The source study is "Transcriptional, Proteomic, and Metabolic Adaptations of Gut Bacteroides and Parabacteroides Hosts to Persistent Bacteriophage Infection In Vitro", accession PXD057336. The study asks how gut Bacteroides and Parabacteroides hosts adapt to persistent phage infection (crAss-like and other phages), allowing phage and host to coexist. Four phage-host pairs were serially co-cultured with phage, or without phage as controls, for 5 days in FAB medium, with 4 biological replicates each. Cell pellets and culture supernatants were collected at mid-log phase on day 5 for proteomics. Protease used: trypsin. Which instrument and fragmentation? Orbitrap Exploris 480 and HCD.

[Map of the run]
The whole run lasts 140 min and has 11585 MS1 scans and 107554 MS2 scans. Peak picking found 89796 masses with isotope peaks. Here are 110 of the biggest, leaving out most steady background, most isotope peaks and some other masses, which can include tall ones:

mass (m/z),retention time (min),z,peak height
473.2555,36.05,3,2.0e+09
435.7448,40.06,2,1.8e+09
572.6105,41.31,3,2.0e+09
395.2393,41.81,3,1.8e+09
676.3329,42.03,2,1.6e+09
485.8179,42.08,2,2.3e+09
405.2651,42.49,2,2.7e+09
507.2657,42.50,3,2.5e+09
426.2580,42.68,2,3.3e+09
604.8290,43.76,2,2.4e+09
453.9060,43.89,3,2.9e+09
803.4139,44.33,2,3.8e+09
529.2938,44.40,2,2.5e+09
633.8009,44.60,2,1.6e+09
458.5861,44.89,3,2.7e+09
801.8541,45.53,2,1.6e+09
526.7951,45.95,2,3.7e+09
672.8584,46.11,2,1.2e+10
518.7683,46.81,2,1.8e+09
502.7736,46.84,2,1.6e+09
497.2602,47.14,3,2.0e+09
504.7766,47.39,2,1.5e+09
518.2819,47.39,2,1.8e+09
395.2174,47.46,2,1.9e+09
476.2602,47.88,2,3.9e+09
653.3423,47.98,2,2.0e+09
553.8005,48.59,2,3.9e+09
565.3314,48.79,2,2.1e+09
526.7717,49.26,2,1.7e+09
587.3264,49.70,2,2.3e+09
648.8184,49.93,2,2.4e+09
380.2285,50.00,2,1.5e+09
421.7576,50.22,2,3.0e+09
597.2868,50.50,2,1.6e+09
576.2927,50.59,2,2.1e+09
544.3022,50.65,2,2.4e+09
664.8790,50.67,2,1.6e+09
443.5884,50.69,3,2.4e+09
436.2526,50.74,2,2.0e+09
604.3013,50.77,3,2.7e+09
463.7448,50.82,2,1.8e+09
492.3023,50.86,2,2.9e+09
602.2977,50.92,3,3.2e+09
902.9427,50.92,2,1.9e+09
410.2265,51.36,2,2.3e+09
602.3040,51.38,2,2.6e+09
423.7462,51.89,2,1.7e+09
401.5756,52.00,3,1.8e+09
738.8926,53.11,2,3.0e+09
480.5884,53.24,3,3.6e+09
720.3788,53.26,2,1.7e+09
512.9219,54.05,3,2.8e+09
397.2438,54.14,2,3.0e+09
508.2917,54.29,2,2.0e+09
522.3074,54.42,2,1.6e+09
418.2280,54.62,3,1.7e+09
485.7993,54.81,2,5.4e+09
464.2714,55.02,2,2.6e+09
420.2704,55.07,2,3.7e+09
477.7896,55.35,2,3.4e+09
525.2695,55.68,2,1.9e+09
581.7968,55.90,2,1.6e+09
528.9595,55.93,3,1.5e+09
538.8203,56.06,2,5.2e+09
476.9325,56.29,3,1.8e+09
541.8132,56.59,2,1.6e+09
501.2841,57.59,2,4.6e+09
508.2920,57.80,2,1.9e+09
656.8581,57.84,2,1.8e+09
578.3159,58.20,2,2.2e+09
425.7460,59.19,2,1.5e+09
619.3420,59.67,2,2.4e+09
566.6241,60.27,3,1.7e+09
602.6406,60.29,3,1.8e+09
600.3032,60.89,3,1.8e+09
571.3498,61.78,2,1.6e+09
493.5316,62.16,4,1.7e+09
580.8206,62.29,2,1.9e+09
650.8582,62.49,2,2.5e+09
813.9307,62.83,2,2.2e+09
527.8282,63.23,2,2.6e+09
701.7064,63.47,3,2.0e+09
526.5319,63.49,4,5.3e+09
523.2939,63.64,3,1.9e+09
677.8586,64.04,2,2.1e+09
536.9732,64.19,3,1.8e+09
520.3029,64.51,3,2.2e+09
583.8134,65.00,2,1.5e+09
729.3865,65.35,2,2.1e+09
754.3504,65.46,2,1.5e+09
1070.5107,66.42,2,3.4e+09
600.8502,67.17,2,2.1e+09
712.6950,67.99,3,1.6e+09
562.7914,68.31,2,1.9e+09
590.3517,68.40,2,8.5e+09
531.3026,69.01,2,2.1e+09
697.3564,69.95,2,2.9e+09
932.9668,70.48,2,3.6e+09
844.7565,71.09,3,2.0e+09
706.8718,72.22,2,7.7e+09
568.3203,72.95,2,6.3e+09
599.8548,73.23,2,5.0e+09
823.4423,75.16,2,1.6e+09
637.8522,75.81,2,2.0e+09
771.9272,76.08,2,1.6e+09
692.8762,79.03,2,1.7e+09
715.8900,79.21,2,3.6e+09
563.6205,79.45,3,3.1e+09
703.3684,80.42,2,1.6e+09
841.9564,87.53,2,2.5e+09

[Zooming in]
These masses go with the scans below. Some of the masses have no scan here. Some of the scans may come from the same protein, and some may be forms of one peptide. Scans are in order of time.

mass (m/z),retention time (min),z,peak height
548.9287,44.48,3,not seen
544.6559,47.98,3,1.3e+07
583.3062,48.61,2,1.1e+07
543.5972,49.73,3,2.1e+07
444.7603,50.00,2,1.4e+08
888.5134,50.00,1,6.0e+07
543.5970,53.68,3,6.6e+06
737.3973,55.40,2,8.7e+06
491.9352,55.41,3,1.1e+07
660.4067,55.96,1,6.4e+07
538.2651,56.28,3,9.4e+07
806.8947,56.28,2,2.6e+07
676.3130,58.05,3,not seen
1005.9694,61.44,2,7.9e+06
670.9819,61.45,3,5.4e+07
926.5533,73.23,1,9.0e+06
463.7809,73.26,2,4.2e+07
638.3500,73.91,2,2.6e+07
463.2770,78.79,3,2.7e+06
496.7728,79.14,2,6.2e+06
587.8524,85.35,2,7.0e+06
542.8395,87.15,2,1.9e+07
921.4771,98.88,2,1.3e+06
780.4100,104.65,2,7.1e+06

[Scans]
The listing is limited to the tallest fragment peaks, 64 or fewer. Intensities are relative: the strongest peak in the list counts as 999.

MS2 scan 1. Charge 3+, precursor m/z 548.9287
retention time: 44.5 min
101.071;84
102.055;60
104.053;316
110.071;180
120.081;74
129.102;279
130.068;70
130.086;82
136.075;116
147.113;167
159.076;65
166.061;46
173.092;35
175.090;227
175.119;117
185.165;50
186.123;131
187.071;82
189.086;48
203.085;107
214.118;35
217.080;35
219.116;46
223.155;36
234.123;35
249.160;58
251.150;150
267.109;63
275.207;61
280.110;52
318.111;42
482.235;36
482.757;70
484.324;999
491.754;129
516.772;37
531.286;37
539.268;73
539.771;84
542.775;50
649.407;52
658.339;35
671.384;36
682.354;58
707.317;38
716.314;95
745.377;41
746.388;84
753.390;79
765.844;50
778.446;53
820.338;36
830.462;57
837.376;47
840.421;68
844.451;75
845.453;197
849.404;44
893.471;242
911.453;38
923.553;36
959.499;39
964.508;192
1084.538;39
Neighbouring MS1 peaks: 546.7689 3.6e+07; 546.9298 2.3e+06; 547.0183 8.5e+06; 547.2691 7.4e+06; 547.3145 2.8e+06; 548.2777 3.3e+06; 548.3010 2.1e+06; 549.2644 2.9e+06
Proposed sequence: NVEM[+15.9949]APTEVVQM[+15.9949]HK - fairly high, 90%
Protein: Iron-sulfur cluster carrier protein (DWX27_19125, A0AAQ0LK18, Bacteroides intestinalis)
Marked peaks: {"Imm-Q": 101.071, "Imm-E": 102.055, "Imm-M": 104.053, "Imm-H": 110.071, "y1-H2O": 129.102, "y1-NH3": 130.086, "y1": 147.113, "a2": 186.123, "b2": 214.118, "y9^2+": 542.775, "y5": 658.339, "y9": 1084.538}

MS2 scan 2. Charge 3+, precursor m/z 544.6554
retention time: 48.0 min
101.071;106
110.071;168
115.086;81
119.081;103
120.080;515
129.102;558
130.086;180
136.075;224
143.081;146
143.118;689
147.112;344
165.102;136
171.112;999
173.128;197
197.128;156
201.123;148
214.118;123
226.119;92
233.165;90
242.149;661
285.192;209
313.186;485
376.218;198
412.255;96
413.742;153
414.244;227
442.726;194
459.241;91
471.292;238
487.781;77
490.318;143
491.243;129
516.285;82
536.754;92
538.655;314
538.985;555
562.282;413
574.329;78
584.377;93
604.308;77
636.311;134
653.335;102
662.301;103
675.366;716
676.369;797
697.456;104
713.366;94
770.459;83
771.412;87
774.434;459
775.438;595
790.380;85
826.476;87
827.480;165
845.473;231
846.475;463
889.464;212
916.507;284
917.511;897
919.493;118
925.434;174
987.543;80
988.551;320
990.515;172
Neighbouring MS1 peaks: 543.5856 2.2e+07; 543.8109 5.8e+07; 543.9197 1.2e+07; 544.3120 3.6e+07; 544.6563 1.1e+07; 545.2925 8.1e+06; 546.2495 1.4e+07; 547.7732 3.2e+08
Proposed sequence: QAARPEPGKLLPQVK - fairly high, 90%
Protein: Iron-sulfur cluster carrier protein (DWX27_19125, A0AAQ0LK18, Bacteroides intestinalis)
Marked peaks: {"a1": 101.071, "y1-H2O": 129.102, "y1-NH3": 130.086, "y1": 147.112, "y4": 471.292, "y9^2+": 490.318, "b10-NH3^2+": 516.285, "prec-H2O^3+": 538.655, "prec-NH3^3+": 538.985, "y5": 584.377, "b6-NH3": 636.311, "b6": 653.335, "y6": 697.456, "b8-NH3": 790.380}
Probably co-isolated: VAAAVLADGTAK [z=2] - b2 171.112, b3 242.149, b4 313.186, y4 376.218, b5 412.255, y5 491.243, y6 562.282, y7 675.366, y8 774.434, y9 845.473, y10 916.507, y11 987.543

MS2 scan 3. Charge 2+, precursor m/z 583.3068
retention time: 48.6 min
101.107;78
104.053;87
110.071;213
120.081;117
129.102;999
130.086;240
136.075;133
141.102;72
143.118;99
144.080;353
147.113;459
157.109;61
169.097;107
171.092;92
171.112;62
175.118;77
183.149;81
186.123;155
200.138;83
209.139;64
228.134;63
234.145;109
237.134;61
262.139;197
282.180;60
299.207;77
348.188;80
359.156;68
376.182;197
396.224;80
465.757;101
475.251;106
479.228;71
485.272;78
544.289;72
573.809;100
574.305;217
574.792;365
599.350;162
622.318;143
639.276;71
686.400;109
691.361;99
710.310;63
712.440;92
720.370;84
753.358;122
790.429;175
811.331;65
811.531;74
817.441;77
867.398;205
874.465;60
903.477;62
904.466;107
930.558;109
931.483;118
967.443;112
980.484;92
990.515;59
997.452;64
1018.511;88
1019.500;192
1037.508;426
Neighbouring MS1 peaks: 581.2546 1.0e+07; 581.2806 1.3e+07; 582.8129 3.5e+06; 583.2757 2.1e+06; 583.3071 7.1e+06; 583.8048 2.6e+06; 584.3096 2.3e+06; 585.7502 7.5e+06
Proposed sequence: KGINMFVNDK - high, 99%
Protein: Iron-sulfur cluster carrier protein (DWX27_19125, A0AAQ0LK18, Bacteroides intestinalis)
Marked peaks: {"a1": 101.107, "Imm-M": 104.053, "Imm-F": 120.081, "y1-H2O": 129.102, "y1-NH3": 130.086, "int GI-CO": 143.118, "y1": 147.113, "b2-NH3": 169.097, "int GI": 171.112, "b2": 186.123, "int IN-CO": 200.138, "int IN": 228.134, "y2": 262.139, "b3-NH3": 282.180, "b3": 299.207, "y3-NH3": 359.156, "y3": 376.182, "b4-NH3": 396.224, "y4": 475.251, "b5": 544.289, "prec-H2O^2+": 574.305, "prec-NH3^2+": 574.792, "y5": 622.318, "b6": 691.361, "y6": 753.358, "b7": 790.429, "y7": 867.398, "b8": 904.466, "y8": 980.484, "b9": 1019.500, "y9": 1037.508}
Probably co-isolated: RPFTAIMGGSK [z=2] - y2 234.145, y4 348.188, y5 479.228, b6 686.400, b7 817.441, b9 931.483, b10 1018.511

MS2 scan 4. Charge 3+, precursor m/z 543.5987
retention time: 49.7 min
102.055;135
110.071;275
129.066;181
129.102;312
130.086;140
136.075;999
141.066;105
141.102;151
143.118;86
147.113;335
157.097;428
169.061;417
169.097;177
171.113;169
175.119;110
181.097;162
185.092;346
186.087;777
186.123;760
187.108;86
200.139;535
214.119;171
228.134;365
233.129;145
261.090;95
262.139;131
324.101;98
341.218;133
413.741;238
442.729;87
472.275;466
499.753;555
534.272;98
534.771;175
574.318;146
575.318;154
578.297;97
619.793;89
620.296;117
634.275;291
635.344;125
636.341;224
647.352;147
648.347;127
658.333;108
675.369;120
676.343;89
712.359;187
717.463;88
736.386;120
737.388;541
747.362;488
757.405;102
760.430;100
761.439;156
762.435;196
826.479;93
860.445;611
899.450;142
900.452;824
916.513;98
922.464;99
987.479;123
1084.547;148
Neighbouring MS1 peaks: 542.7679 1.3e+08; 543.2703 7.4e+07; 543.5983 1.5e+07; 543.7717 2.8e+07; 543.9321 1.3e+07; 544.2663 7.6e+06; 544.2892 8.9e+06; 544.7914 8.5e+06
Compared with scan 1, this peptide measures about 15.99 Da lighter. Shared peaks include that scan's b2, y1, y5 and y9.
Proposed sequence: NVEMAPTEVVQM[+15.9949]HK - high, 99%
Protein: Iron-sulfur cluster carrier protein (DWX27_19125, A0AAQ0LK18, Bacteroides intestinalis)
Marked peaks: {"Imm-E": 102.055, "Imm-H": 110.071, "y1-H2O": 129.102, "y1-NH3": 130.086, "y1": 147.113, "a2": 186.123, "b2": 214.119, "y9-NH3^2+": 534.272, "y10^2+": 578.297, "y5": 658.333, "y6": 757.405, "y8": 987.479, "y9": 1084.547}

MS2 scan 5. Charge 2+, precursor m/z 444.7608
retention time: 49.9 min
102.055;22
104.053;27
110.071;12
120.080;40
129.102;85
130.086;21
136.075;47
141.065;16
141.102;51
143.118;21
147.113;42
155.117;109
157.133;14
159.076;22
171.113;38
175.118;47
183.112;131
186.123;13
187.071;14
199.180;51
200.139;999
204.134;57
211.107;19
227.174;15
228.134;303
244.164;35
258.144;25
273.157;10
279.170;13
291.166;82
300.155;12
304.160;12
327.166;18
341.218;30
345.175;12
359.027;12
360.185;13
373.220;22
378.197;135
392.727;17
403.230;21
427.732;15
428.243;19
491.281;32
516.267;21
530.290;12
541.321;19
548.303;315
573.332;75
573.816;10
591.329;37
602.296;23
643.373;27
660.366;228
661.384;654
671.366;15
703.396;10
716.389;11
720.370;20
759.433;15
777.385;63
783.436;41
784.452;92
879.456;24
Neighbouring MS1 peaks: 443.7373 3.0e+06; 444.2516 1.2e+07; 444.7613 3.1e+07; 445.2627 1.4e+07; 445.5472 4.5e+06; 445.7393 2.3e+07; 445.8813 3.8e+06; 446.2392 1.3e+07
Proposed sequence: NIIGISSGK - high, 99%
Protein: Iron-sulfur cluster carrier protein (DWX27_19125, A0AAQ0LK18, Bacteroides intestinalis)
Marked peaks: {"y1-H2O": 129.102, "y1-NH3": 130.086, "int IG-CO": 143.118, "y1": 147.113, "int IG": 171.113, "y2-H2O": 186.123, "int II-CO": 199.180, "a2": 200.139, "y2": 204.134, "b2-NH3": 211.107, "int II": 227.174, "b2": 228.134, "int GIS": 258.144, "y3-H2O": 273.157, "y3": 291.166, "b3": 341.218, "int GISS": 345.175, "y4-H2O": 360.185, "y4": 378.197, "y5": 491.281, "y6-H2O": 530.290, "y6": 548.303, "y7-H2O": 643.373, "y7": 661.384}

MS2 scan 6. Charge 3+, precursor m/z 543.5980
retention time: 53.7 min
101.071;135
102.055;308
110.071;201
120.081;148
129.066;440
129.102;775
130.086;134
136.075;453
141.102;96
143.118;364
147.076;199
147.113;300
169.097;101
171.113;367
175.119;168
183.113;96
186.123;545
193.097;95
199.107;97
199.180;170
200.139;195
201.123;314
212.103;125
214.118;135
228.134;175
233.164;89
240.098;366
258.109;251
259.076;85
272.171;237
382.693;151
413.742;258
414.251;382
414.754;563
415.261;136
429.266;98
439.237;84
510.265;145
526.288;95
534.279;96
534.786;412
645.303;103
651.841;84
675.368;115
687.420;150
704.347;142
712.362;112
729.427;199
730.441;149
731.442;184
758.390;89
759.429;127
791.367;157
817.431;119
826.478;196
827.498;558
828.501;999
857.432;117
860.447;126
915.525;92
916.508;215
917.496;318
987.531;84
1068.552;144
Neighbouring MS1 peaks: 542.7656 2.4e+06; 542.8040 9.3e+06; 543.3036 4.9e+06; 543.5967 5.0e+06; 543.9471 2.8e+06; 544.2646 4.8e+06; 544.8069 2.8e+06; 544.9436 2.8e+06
Relative to scan 1, the neutral mass is about 15.99 Da lighter. Shared peaks include scan 1's b2 and y1. Shifted by that mass, divided by the ion's charge: scan 1's y9 to 1068.552, y9^2+ to 534.786.
Proposed sequence: NVEM[+15.9949]APTEVVQMHK - low, 60%; none of these - low, 40%
Protein: Iron-sulfur cluster carrier protein (DWX27_19125, A0AAQ0LK18, Bacteroides intestinalis), if the peptide is right
Marked peaks: {"Imm-Q": 101.071, "Imm-E": 102.055, "Imm-H": 110.071, "y1-H2O": 129.102, "y1-NH3": 130.086, "y1": 147.113, "a2": 186.123, "b2": 214.118, "y9^2+": 534.786, "y9": 1068.552}

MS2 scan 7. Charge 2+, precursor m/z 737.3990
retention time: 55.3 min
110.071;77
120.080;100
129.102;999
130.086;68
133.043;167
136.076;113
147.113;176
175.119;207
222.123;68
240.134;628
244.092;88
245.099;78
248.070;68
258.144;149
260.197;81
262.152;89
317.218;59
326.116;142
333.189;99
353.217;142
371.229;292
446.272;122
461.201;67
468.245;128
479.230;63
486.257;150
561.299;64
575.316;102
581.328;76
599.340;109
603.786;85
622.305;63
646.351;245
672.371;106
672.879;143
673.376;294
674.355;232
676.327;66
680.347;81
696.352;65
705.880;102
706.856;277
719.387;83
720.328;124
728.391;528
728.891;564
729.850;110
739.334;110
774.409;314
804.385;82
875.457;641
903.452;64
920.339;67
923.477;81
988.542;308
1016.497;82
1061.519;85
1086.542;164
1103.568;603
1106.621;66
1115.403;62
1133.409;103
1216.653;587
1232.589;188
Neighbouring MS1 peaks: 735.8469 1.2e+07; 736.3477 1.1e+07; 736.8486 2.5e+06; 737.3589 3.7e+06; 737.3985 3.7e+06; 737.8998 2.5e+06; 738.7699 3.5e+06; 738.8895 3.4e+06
Proposed sequence: EKLDLTQAELASR - high, 99%
Protein: XRE family transcriptional regulator (DWW10_19715, A0A412XWI7, Bacteroides intestinalis)
Marked peaks: {"y1": 175.119, "b2-H2O": 240.134, "b2": 258.144, "y2": 262.152, "y3": 333.189, "b3-H2O": 353.217, "b3": 371.229, "y4": 446.272, "b4-H2O": 468.245, "b4": 486.257, "y5": 575.316, "b5-H2O": 581.328, "b5": 599.340, "y6": 646.351, "y12^2+": 672.879, "prec-H2O^2+": 728.391, "prec-NH3^2+": 728.891, "y7": 774.409, "y8": 875.457, "y9": 988.542, "y10-NH3": 1086.542, "y10": 1103.568, "y11": 1216.653}

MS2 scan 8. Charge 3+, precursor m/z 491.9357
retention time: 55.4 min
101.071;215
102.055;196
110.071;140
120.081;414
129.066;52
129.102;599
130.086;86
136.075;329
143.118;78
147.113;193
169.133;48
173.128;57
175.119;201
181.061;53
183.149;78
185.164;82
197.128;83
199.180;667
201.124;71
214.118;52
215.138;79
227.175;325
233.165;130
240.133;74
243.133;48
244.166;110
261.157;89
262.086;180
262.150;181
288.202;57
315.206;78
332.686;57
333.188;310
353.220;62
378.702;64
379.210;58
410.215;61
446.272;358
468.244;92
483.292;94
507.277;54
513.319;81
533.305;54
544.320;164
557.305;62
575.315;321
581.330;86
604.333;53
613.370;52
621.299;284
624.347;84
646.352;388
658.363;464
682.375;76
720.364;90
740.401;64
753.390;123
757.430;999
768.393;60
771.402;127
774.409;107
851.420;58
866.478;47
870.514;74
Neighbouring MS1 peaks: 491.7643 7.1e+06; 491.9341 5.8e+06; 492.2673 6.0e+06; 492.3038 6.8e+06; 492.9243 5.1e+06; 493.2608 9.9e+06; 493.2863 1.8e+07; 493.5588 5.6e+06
Same neutral mass as scan 7, in a different charge state and at about the same time. Shared peaks include that scan's y1, y2, y3, y4, y5, y6 and y7.
Proposed sequence: EKLDLTQAELASR - high, 99%
Protein: XRE family transcriptional regulator (DWW10_19715, A0A412XWI7, Bacteroides intestinalis)
Marked peaks: {"Imm-Q": 101.071, "a1": 102.055, "y1": 175.119, "b2-H2O": 240.133, "y2": 262.150, "y3": 333.188, "b3-H2O": 353.220, "y7-H2O^2+": 378.702, "y4": 446.272, "b4-H2O": 468.244, "y5-H2O": 557.305, "y5": 575.315, "b5-H2O": 581.330, "y6": 646.352, "b6-H2O": 682.375, "y7": 774.409}
Probably co-isolated: LIVNGQAIR [z=2] - b2 227.175, y2 288.202, y5 544.320, y6 658.363, y7 757.430, y8 870.514

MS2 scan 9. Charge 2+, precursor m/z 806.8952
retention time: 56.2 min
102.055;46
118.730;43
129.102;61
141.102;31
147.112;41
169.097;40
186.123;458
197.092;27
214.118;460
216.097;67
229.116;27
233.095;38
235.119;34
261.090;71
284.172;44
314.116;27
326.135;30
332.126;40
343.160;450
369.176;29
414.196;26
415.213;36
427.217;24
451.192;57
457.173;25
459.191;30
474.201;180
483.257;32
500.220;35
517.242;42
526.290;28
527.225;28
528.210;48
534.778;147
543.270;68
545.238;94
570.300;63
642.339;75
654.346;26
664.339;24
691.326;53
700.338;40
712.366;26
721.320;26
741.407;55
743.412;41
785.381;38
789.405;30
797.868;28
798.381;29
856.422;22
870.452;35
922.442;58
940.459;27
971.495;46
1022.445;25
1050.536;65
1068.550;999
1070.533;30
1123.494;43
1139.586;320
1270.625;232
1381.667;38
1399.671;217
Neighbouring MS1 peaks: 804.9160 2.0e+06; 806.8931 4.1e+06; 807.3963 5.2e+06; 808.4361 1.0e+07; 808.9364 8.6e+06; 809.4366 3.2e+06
Compared with scan 4, the neutral mass is about 16.00 Da lighter. Recurring here: scan 4's b2 and y1. Shifted by that mass, divided by the ion's charge: scan 4's y5 to 642.339, y6 to 741.407, y8 to 971.495, y9 to 1068.550, y10^2+ to 570.300.
Proposed sequence: NVEMAPTEVVQMHK - high, 99%
Protein: Iron-sulfur cluster carrier protein (DWX27_19125, A0AAQ0LK18, Bacteroides intestinalis)
Marked peaks: {"Imm-E": 102.055, "y1-H2O": 129.102, "int AP-CO": 141.102, "y1": 147.112, "int AP": 169.097, "a2": 186.123, "b2-NH3": 197.092, "b2": 214.118, "int VE": 229.116, "int EM-CO": 233.095, "int EM": 261.090, "y2": 284.172, "int EMA-H2O": 314.116, "b3-NH3": 326.135, "int EMA": 332.126, "b3": 343.160, "y3": 415.213, "y7-NH3^2+": 427.217, "b4-NH3": 457.173, "b4": 474.201, "a5": 517.242, "int PTEVV": 526.290, "b5-H2O": 527.225, "b5-NH3": 528.210, "y9^2+": 534.778, "y4": 543.270, "b5": 545.238, "y10^2+": 570.300, "y5": 642.339, "int PTEVVQ": 654.346, "y12-H2O^2+": 691.326, "y12^2+": 700.338, "y6": 741.407, "prec-NH3^2+": 798.381, "y7": 870.452, "y8": 971.495, "y9-H2O": 1050.536, "y9": 1068.550, "y10": 1139.586, "y11": 1270.625, "y12-H2O": 1381.667, "y12": 1399.671}

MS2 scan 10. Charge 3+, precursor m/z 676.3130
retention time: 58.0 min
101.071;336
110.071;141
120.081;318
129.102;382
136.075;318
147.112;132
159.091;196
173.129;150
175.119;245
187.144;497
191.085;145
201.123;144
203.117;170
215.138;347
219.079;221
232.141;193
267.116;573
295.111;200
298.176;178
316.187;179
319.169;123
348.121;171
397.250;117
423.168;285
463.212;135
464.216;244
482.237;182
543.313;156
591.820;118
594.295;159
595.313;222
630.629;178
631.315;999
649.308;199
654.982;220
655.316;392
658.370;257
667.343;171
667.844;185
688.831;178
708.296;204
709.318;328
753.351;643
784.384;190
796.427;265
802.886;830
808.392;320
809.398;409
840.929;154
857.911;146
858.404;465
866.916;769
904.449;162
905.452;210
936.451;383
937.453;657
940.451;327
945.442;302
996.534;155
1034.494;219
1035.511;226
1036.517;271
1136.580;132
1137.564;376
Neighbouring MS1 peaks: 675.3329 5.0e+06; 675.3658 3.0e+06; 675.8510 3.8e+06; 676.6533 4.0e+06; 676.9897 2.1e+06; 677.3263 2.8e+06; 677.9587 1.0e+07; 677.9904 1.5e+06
Proposed sequence: M[+15.9949]FQVEDARPYAENVEGR - high, 99%
Protein: Iron-sulfur cluster carrier protein (DWX27_19125, A0AAQ0LK18, Bacteroides intestinalis)
Marked peaks: {"Imm-Q": 101.071, "Imm-F": 120.081, "Imm-Y": 136.075, "y1": 175.119, "y2": 232.141, "a2": 267.116, "b2": 295.111, "b3": 423.168, "y11^2+": 631.315, "prec-CH4SO^3+": 654.982, "prec-CH4SO^3+ isotope": 655.316, "y12^2+": 688.831, "y13^2+": 753.351, "y14^2+": 802.886, "y15-H2O^2+": 857.911, "y15-NH3^2+": 858.404, "y15^2+": 866.916, "y16^2+": 940.451, "y9": 1034.494}

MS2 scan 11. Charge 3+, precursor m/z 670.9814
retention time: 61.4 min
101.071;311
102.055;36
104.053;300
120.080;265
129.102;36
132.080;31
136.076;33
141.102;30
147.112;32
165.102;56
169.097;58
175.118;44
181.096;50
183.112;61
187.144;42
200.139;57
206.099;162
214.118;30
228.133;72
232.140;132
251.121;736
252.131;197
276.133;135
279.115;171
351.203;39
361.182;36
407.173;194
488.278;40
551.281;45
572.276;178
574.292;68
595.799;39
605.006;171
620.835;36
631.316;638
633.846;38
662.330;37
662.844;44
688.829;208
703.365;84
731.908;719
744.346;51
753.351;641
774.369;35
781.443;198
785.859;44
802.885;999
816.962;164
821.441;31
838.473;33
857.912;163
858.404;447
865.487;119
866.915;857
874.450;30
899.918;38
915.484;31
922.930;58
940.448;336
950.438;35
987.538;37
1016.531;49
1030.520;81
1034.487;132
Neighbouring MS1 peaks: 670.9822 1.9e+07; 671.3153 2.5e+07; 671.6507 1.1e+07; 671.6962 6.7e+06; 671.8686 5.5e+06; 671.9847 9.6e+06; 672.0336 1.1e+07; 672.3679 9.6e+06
Relative to scan 10, the neutral mass is about 15.99 Da lighter. Shared peaks include scan 10's y2, y9, y11^2+, y12^2+, y13^2+, y14^2+, y15^2+ and y16^2+. Moved by the same mass: scan 10's b2 to 279.115, b3 to 407.173.
Proposed sequence: MFQVEDARPYAENVEGR - high, 99%
Protein: Iron-sulfur cluster carrier protein (DWX27_19125, A0AAQ0LK18, Bacteroides intestinalis)
Marked peaks: {"Imm-Q": 101.071, "Imm-E": 102.055, "Imm-M": 104.053, "Imm-F": 120.080, "Imm-Y": 136.076, "y1": 175.118, "y3^2+": 181.096, "int QV-CO": 200.139, "int NV": 214.118, "int QV": 228.133, "y2": 232.140, "a2": 251.121, "int FQ": 276.133, "b2": 279.115, "y3": 361.182, "b3": 407.173, "y5": 574.292, "y10^2+": 595.799, "y11^2+": 631.316, "y12^2+": 688.829, "y13-H2O^2+": 744.346, "y13^2+": 753.351, "y7": 774.369, "y14^2+": 802.885, "y15-H2O^2+": 857.912, "y15-NH3^2+": 858.404, "y15^2+": 866.915, "y16^2+": 940.448, "y9": 1034.487}

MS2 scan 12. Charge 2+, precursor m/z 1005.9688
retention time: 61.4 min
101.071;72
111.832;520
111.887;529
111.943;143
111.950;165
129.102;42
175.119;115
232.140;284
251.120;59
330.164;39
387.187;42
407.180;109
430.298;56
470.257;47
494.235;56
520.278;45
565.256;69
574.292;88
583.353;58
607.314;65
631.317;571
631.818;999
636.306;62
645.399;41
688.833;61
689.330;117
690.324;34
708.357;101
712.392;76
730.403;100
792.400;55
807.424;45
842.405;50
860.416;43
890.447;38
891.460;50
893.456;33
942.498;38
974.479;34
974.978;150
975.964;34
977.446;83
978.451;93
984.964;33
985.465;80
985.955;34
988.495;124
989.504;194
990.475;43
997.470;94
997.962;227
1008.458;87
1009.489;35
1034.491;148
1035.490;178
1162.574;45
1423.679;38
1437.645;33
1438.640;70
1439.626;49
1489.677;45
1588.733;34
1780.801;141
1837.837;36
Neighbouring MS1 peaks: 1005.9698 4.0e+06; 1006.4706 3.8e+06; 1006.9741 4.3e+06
Same neutral mass as scan 11, at another charge and at about the same time. Recurring here: scan 11's b3, y1, y2, y5, y9, y11^2+ and y12^2+.
Proposed sequence: MFQVEDARPYAENVEGR - fairly high, 90%
Protein: Iron-sulfur cluster carrier protein (DWX27_19125, A0AAQ0LK18, Bacteroides intestinalis)
Marked peaks: {"Imm-Q": 101.071, "y1": 175.119, "y2": 232.140, "a2": 251.120, "b3": 407.180, "y5": 574.292, "y11^2+": 631.317, "y12^2+": 688.833, "b8": 977.446, "b8 isotope": 978.451, "prec-NH3^2+": 997.470, "y9": 1034.491, "y9 isotope": 1035.490, "b12": 1437.645}

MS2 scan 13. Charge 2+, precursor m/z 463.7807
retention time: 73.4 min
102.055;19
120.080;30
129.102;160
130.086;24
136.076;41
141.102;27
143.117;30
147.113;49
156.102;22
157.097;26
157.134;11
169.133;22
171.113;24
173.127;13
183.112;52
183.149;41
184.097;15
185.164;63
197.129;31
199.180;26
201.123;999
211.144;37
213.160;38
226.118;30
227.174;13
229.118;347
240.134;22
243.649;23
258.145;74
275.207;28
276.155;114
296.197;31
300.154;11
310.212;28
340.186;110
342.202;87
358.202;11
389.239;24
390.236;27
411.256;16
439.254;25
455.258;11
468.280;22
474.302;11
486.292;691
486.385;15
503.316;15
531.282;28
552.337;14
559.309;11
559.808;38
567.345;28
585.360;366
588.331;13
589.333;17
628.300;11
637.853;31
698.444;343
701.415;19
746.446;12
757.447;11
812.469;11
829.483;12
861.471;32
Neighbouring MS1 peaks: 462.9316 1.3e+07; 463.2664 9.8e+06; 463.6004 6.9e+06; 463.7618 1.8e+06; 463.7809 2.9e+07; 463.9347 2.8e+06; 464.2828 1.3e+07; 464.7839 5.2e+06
Proposed sequence: DLIVPIEK - fairly high, 95%
Protein: Iron-sulfur cluster carrier protein (DWX27_19125, A0AAQ0LK18, Bacteroides intestinalis)
Marked peaks: {"Imm-E": 102.055, "y1-H2O": 129.102, "y1-NH3": 130.086, "y1": 147.113, "int VP-CO": 169.133, "int PI-CO": 183.149, "int IV-CO": 185.164, "int VP": 197.129, "int LI-CO": 199.180, "a2": 201.123, "int PI": 211.144, "int IV": 213.160, "int LI": 227.174, "b2": 229.118, "y4^2+": 243.649, "y2-H2O": 258.145, "y2": 276.155, "int IVP": 310.212, "int PIE": 340.186, "b3": 342.202, "y3": 389.239, "int VPIE": 439.254, "y4-H2O": 468.280, "y4": 486.292, "y5-H2O": 567.345, "y5": 585.360, "y6": 698.444}

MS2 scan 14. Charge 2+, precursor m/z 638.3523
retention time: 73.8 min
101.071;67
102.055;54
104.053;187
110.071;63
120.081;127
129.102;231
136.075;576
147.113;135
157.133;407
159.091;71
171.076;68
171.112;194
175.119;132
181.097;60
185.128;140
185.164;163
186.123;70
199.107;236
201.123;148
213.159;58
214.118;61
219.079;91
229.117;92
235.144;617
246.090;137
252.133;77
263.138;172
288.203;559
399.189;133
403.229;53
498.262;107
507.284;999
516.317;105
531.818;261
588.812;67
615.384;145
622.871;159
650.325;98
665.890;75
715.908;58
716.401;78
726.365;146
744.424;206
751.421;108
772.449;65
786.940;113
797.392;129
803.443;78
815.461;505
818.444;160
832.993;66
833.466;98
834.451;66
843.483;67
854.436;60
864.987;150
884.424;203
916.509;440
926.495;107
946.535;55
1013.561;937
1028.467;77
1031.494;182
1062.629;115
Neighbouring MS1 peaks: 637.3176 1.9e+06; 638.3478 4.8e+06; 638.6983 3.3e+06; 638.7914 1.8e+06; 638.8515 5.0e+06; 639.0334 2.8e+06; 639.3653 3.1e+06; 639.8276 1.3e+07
Proposed sequence: VYPTAEVIDLR - high, 99%
Protein: Outer membrane lipoprotein carrier protein LolA (DWX27_12430, A0A3E4KZR2, Bacteroides intestinalis)
Marked peaks: {"Imm-E": 102.055, "Imm-Y": 136.075, "int PT-CO": 171.112, "y1": 175.119, "int PT-H2O": 181.097, "int VI-CO": 185.164, "int PT": 199.107, "int EV-CO": 201.123, "int VI": 213.159, "int EV": 229.117, "a2": 235.144, "b2": 263.138, "y2": 288.203, "int PTAE": 399.189, "y3": 403.229, "y9^2+": 507.284, "y4": 516.317, "y10^2+": 588.812, "y5": 615.384, "y6": 744.424, "y7": 815.461, "y8": 916.509, "y9": 1013.561}

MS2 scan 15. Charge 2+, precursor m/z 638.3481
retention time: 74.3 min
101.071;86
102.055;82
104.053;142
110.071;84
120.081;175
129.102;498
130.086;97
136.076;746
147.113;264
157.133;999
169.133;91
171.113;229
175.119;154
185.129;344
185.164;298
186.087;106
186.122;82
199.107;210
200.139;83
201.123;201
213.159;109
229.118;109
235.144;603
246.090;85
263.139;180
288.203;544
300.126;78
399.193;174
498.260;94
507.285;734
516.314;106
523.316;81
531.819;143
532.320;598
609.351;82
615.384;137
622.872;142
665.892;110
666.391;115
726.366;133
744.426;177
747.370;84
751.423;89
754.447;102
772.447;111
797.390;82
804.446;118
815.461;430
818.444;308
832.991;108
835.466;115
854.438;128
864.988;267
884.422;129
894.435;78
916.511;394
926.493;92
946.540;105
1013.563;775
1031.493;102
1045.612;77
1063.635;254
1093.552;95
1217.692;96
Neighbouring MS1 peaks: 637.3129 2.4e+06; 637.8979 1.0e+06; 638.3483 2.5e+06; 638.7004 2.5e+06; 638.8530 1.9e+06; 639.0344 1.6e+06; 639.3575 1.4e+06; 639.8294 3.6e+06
Same precursor as scan 14 and at about the same time. Recurring here: scan 14's y2, y4, y5, y6, y7, y8, y9 and y9^2+.
Proposed sequence: VYPTAEVIDLR - high, 99%
Protein: Outer membrane lipoprotein carrier protein LolA (DWX27_12430, A0A3E4KZR2, Bacteroides intestinalis)
Marked peaks: {"Imm-E": 102.055, "Imm-Y": 136.076, "y1": 175.119, "a2": 235.144, "b2": 263.139, "y2": 288.203, "y9^2+": 507.285, "y4": 516.314, "y5": 615.384, "y6": 744.426, "y7": 815.461, "y8": 916.511, "y9": 1013.563}

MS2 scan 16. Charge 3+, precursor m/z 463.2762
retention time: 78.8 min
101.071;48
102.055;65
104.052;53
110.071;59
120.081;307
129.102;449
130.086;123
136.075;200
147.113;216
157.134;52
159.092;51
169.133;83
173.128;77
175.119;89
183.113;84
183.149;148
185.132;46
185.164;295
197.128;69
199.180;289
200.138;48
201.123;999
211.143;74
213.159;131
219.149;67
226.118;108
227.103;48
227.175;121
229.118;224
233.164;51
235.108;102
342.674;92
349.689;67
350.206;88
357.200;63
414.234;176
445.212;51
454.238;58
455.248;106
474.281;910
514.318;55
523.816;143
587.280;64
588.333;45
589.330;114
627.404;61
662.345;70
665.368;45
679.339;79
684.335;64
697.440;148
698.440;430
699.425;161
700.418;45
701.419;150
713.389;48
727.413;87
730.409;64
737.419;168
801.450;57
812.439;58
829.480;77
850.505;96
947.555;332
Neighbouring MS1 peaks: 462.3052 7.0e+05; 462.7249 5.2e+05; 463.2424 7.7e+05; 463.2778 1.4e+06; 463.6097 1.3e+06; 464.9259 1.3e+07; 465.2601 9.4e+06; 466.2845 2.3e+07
Against scan 13, this peptide measures about 461.26 Da heavier. Shared peaks include scan 13's b2 and y1. Moved by the same mass, divided by the ion's charge: that scan's y2 to 737.419 (y6 here), y3 to 850.505 (y7 here), y4 to 947.555 (y8 here), y4^2+ to 474.281 (y8^2+ here).
Proposed sequence: DLIVPIEKYGIK - high, 99%
Protein: Iron-sulfur cluster carrier protein (DWX27_19125, A0AAQ0LK18, Bacteroides intestinalis)
Marked peaks: {"Imm-E": 102.055, "y1-H2O": 129.102, "y1-NH3": 130.086, "Imm-Y": 136.075, "y1": 147.113, "a2": 201.123, "b2": 229.118, "y8^2+": 474.281, "y9^2+": 523.816, "y6": 737.419, "y7": 850.505, "y8": 947.555}

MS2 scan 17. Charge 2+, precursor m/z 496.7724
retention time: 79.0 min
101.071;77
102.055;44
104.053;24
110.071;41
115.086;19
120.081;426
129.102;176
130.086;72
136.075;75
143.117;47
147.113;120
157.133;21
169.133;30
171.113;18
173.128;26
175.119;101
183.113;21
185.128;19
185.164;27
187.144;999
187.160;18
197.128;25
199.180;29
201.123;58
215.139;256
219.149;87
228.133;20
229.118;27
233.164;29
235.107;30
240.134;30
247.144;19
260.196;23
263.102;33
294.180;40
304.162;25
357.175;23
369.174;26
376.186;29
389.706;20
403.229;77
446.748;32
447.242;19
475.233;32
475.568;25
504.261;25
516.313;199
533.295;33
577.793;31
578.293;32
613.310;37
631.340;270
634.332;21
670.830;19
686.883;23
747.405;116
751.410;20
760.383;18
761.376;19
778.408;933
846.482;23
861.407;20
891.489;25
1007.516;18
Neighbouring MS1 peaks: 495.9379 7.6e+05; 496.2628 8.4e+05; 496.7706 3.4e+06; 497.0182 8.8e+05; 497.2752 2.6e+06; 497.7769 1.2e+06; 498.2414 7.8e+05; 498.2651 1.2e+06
Proposed sequence: TLFDIVER - fairly high, 90%; TIFDIVER - very low, 10%
Protein: XRE family transcriptional regulator (DWW10_19715, A0A412XWI7, Bacteroides intestinalis)
Marked peaks (first sequence): {"Imm-E": 102.055, "Imm-F": 120.081, "y1": 175.119, "a2": 187.144, "b2-H2O": 197.128, "int DI-CO": 201.123, "b2": 215.139, "int DI": 229.118, "int FD-CO": 235.107, "int FD": 263.102, "y2": 304.162, "int LFD": 376.186, "y6^2+": 389.706, "y3": 403.229, "y4": 516.313, "y5": 631.340, "y6-NH3": 761.376, "y6": 778.408, "y7": 891.489}

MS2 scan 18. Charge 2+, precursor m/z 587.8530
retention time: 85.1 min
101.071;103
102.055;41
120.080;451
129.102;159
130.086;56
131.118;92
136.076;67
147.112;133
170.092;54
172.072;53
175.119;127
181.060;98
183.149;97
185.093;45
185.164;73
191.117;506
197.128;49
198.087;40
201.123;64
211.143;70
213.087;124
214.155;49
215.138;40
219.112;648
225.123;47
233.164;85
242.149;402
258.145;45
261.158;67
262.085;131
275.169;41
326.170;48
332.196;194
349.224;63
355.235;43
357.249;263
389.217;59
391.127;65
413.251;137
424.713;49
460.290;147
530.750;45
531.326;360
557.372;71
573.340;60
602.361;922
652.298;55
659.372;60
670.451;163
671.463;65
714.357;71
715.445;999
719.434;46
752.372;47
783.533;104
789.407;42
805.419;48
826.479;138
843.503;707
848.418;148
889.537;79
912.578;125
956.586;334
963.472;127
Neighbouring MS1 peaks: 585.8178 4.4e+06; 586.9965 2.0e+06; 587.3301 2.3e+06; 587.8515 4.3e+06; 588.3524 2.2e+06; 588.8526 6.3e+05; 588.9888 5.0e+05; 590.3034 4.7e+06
Proposed sequence: AFLQLAASVVR - high, 99%
Protein: Iron-sulfur cluster carrier protein (DWX27_19125, A0AAQ0LK18, Bacteroides intestinalis)
Marked peaks: {"Imm-Q": 101.071, "Imm-F": 120.080, "y1": 175.119, "a2": 191.117, "int LQ-CO": 214.155, "b2": 219.112, "int FL-CO": 233.164, "int LQ": 242.149, "int ASV": 258.145, "int FL": 261.158, "b3": 332.196, "y7-H2O^2+": 349.224, "int LQL": 355.235, "int FLQ": 389.217, "y8-H2O^2+": 413.251, "y4": 460.290, "y5": 531.326, "b5": 573.340, "y6": 602.361, "y7": 715.445, "y8-NH3": 826.479, "y8": 843.503, "y9": 956.586}

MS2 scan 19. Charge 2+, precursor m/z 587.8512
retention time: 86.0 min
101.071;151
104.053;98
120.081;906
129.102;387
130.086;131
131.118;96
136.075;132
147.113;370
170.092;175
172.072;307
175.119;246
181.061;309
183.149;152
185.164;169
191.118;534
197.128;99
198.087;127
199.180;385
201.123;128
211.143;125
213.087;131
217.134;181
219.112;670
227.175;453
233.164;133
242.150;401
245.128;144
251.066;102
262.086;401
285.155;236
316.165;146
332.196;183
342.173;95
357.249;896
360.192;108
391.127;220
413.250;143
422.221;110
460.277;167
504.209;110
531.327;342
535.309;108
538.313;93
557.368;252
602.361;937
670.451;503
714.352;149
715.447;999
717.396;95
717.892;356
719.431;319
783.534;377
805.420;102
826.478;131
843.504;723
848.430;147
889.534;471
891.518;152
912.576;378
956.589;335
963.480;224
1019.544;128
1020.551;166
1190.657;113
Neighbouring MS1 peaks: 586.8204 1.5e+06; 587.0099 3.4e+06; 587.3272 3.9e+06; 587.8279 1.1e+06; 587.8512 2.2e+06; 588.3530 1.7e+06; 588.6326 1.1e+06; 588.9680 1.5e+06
Same precursor as scan 18. The peaks in common include that scan's b2, b3, y1, y5, y6, y7, y8 and y9.
Proposed sequence: AFLQLAASVVR - high, 99%
Protein: Iron-sulfur cluster carrier protein (DWX27_19125, A0AAQ0LK18, Bacteroides intestinalis)
Marked peaks: {"Imm-Q": 101.071, "Imm-F": 120.081, "y1": 175.119, "a2": 191.118, "b2": 219.112, "b3": 332.196, "y8-H2O^2+": 413.250, "y5": 531.327, "y6": 602.361, "y7": 715.447, "y8-NH3": 826.478, "y8": 843.504, "y9": 956.589}
Probably co-isolated: NM[+15.9949]EIISIPLK [z=2] - y1 147.113, b2 262.086, y3 357.249, b3 391.127, b4 504.209, y5 557.368, y6 670.451, y7 783.534, y8 912.576

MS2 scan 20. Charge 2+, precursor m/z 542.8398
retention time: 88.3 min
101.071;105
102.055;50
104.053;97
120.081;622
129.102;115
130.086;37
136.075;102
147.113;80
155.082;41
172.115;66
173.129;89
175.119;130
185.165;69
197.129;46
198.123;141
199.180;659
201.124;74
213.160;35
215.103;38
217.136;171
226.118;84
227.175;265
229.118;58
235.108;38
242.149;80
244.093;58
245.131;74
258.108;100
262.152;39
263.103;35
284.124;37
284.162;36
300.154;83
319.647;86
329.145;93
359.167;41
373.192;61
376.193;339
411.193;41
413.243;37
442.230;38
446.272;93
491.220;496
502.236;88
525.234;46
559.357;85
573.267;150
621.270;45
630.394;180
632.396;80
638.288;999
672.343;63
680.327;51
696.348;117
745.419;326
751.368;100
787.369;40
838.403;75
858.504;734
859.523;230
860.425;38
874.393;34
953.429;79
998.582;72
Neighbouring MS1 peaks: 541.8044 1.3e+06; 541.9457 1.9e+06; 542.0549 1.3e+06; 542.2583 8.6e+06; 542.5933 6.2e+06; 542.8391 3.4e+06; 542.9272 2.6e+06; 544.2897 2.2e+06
Proposed sequence: LILDALATVR - high, 99%
Protein: Iron-sulfur cluster carrier protein (DWX27_19125, A0AAQ0LK18, Bacteroides intestinalis)
Marked peaks: {"y1": 175.119, "a2": 199.180, "b2": 227.175, "int LDA": 300.154, "y4": 446.272, "y5": 559.357, "y6": 630.394, "y7": 745.419, "y8": 858.504}
Probably co-isolated: MLQEAVDSLFDNSR [z=3] - b2 245.131, y2 262.152, b3 373.192, y3 376.193, y4 491.220, b4 502.236, b5 573.267, y5 638.288, y6 751.368, b7 787.369, y7 838.403, b8 874.393, y8 953.429

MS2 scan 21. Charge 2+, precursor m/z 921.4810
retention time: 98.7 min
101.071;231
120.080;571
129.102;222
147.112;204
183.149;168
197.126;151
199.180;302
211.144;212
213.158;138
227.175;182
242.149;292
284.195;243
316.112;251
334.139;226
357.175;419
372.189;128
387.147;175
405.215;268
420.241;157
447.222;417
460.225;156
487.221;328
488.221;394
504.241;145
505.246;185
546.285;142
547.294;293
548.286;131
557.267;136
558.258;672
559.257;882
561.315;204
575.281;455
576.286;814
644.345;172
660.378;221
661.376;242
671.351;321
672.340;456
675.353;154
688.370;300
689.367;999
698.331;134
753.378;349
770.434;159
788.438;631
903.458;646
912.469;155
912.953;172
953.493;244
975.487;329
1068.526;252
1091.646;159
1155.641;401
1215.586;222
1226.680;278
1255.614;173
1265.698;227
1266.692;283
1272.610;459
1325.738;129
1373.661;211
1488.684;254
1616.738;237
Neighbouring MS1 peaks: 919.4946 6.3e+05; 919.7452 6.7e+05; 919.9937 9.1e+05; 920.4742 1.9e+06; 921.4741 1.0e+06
Proposed sequence: no reliable match
Seems to contain ions of: LLGADTGFDSIGEFTTAK [z=2] - y1 147.112, b2 227.175, b3 284.195, y7 753.378, y9 953.493, y10 1068.526, y11 1215.586, y12 1272.610, y13 1373.661, y14 1488.684, y16 1616.738

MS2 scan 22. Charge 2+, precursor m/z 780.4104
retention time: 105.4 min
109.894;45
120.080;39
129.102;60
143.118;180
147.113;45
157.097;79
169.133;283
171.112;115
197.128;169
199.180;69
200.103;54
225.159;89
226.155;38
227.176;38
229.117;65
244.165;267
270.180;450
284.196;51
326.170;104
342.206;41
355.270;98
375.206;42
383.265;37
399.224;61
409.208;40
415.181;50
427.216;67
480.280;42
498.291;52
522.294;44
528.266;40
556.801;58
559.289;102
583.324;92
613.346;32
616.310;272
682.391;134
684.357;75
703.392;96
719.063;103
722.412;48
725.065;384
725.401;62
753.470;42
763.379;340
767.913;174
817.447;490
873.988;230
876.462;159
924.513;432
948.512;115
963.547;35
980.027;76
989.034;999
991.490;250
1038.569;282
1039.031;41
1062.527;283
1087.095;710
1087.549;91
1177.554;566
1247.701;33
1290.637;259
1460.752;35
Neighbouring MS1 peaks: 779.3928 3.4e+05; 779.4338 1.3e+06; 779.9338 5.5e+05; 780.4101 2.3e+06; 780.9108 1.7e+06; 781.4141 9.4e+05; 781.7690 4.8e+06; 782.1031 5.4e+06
Proposed sequence: VGLLDADIFGPSMPK - high, 99%
Protein: Iron-sulfur cluster carrier protein (DWX27_19125, A0AAQ0LK18, Bacteroides intestinalis)
Marked peaks: {"Imm-F": 120.080, "a2": 129.102, "y1": 147.113, "b2": 157.097, "y2-H2O": 226.155, "y2": 244.165, "b3": 270.180, "int GLL": 284.196, "a4": 355.270, "y3": 375.206, "b4": 383.265, "int GLLD": 399.224, "int LDAD": 415.181, "b5-H2O": 480.280, "b5": 498.291, "y5": 559.289, "y6": 616.310, "b7": 684.357, "y7": 763.379, "y8": 876.462, "y9": 991.490, "y10": 1062.527, "y11": 1177.554, "y12": 1290.637, "y14": 1460.752}
Probably co-isolated: GAALNAVQIAEYLVK [z=2] - b3 200.103, y6 722.412, y8 963.547, y11 1247.701

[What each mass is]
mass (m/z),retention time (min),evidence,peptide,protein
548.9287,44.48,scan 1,NVEM[+15.9949]APTEVVQM[+15.9949]HK,Iron-sulfur cluster carrier protein (A0AAQ0LK18)
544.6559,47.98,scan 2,QAARPEPGKLLPQVK,Iron-sulfur cluster carrier protein (A0AAQ0LK18)
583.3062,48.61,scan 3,KGINMFVNDK,Iron-sulfur cluster carrier protein (A0AAQ0LK18)
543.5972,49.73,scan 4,NVEMAPTEVVQM[+15.9949]HK,Iron-sulfur cluster carrier protein (A0AAQ0LK18)
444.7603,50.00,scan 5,NIIGISSGK,Iron-sulfur cluster carrier protein (A0AAQ0LK18)
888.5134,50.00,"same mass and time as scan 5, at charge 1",NIIGISSGK,Iron-sulfur cluster carrier protein (A0AAQ0LK18)
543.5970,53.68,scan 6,NVEM[+15.9949]APTEVVQMHK (uncertain),"Iron-sulfur cluster carrier protein (A0AAQ0LK18), if the peptide is right"
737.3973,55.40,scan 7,EKLDLTQAELASR,XRE family transcriptional regulator (A0A412XWI7)
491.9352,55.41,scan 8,EKLDLTQAELASR,XRE family transcriptional regulator (A0A412XWI7)
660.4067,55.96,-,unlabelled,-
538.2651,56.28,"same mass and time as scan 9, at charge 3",NVEMAPTEVVQMHK,Iron-sulfur cluster carrier protein (A0AAQ0LK18)
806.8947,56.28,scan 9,NVEMAPTEVVQMHK,Iron-sulfur cluster carrier protein (A0AAQ0LK18)
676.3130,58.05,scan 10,M[+15.9949]FQVEDARPYAENVEGR,Iron-sulfur cluster carrier protein (A0AAQ0LK18)
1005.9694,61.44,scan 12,MFQVEDARPYAENVEGR,Iron-sulfur cluster carrier protein (A0AAQ0LK18)
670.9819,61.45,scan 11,MFQVEDARPYAENVEGR,Iron-sulfur cluster carrier protein (A0AAQ0LK18)
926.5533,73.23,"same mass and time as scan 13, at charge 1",DLIVPIEK,Iron-sulfur cluster carrier protein (A0AAQ0LK18)
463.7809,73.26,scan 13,DLIVPIEK,Iron-sulfur cluster carrier protein (A0AAQ0LK18)
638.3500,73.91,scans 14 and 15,VYPTAEVIDLR,Outer membrane lipoprotein carrier protein LolA (A0A3E4KZR2)
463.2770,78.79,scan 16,DLIVPIEKYGIK,Iron-sulfur cluster carrier protein (A0AAQ0LK18)
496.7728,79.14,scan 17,TLFDIVER,XRE family transcriptional regulator (A0A412XWI7)
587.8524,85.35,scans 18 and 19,AFLQLAASVVR,Iron-sulfur cluster carrier protein (A0AAQ0LK18)
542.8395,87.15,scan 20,LILDALATVR,Iron-sulfur cluster carrier protein (A0AAQ0LK18)
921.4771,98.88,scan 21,unlabelled,-
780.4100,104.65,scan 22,VGLLDADIFGPSMPK,Iron-sulfur cluster carrier protein (A0AAQ0LK18)

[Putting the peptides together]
- Scans 1, 2, 3, 4, 5, 9, 10, 11, 12, 13, 16, 18, 19, 20 and 22: 10 peptides of Iron-sulfur cluster carrier protein (DWX27_19125, A0AAQ0LK18, Bacteroides intestinalis). These scans cover residues 7-16, 84-107, 130-173, 253-262, 337-347 and 353-366 of its 366 residues. Scan 6 may belong here too.
- Scans 7, 8 and 17: 2 peptides of XRE family transcriptional regulator (DWW10_19715, A0A412XWI7, Bacteroides intestinalis). These scans cover residues 43-55 and 77-84 of its 96 residues.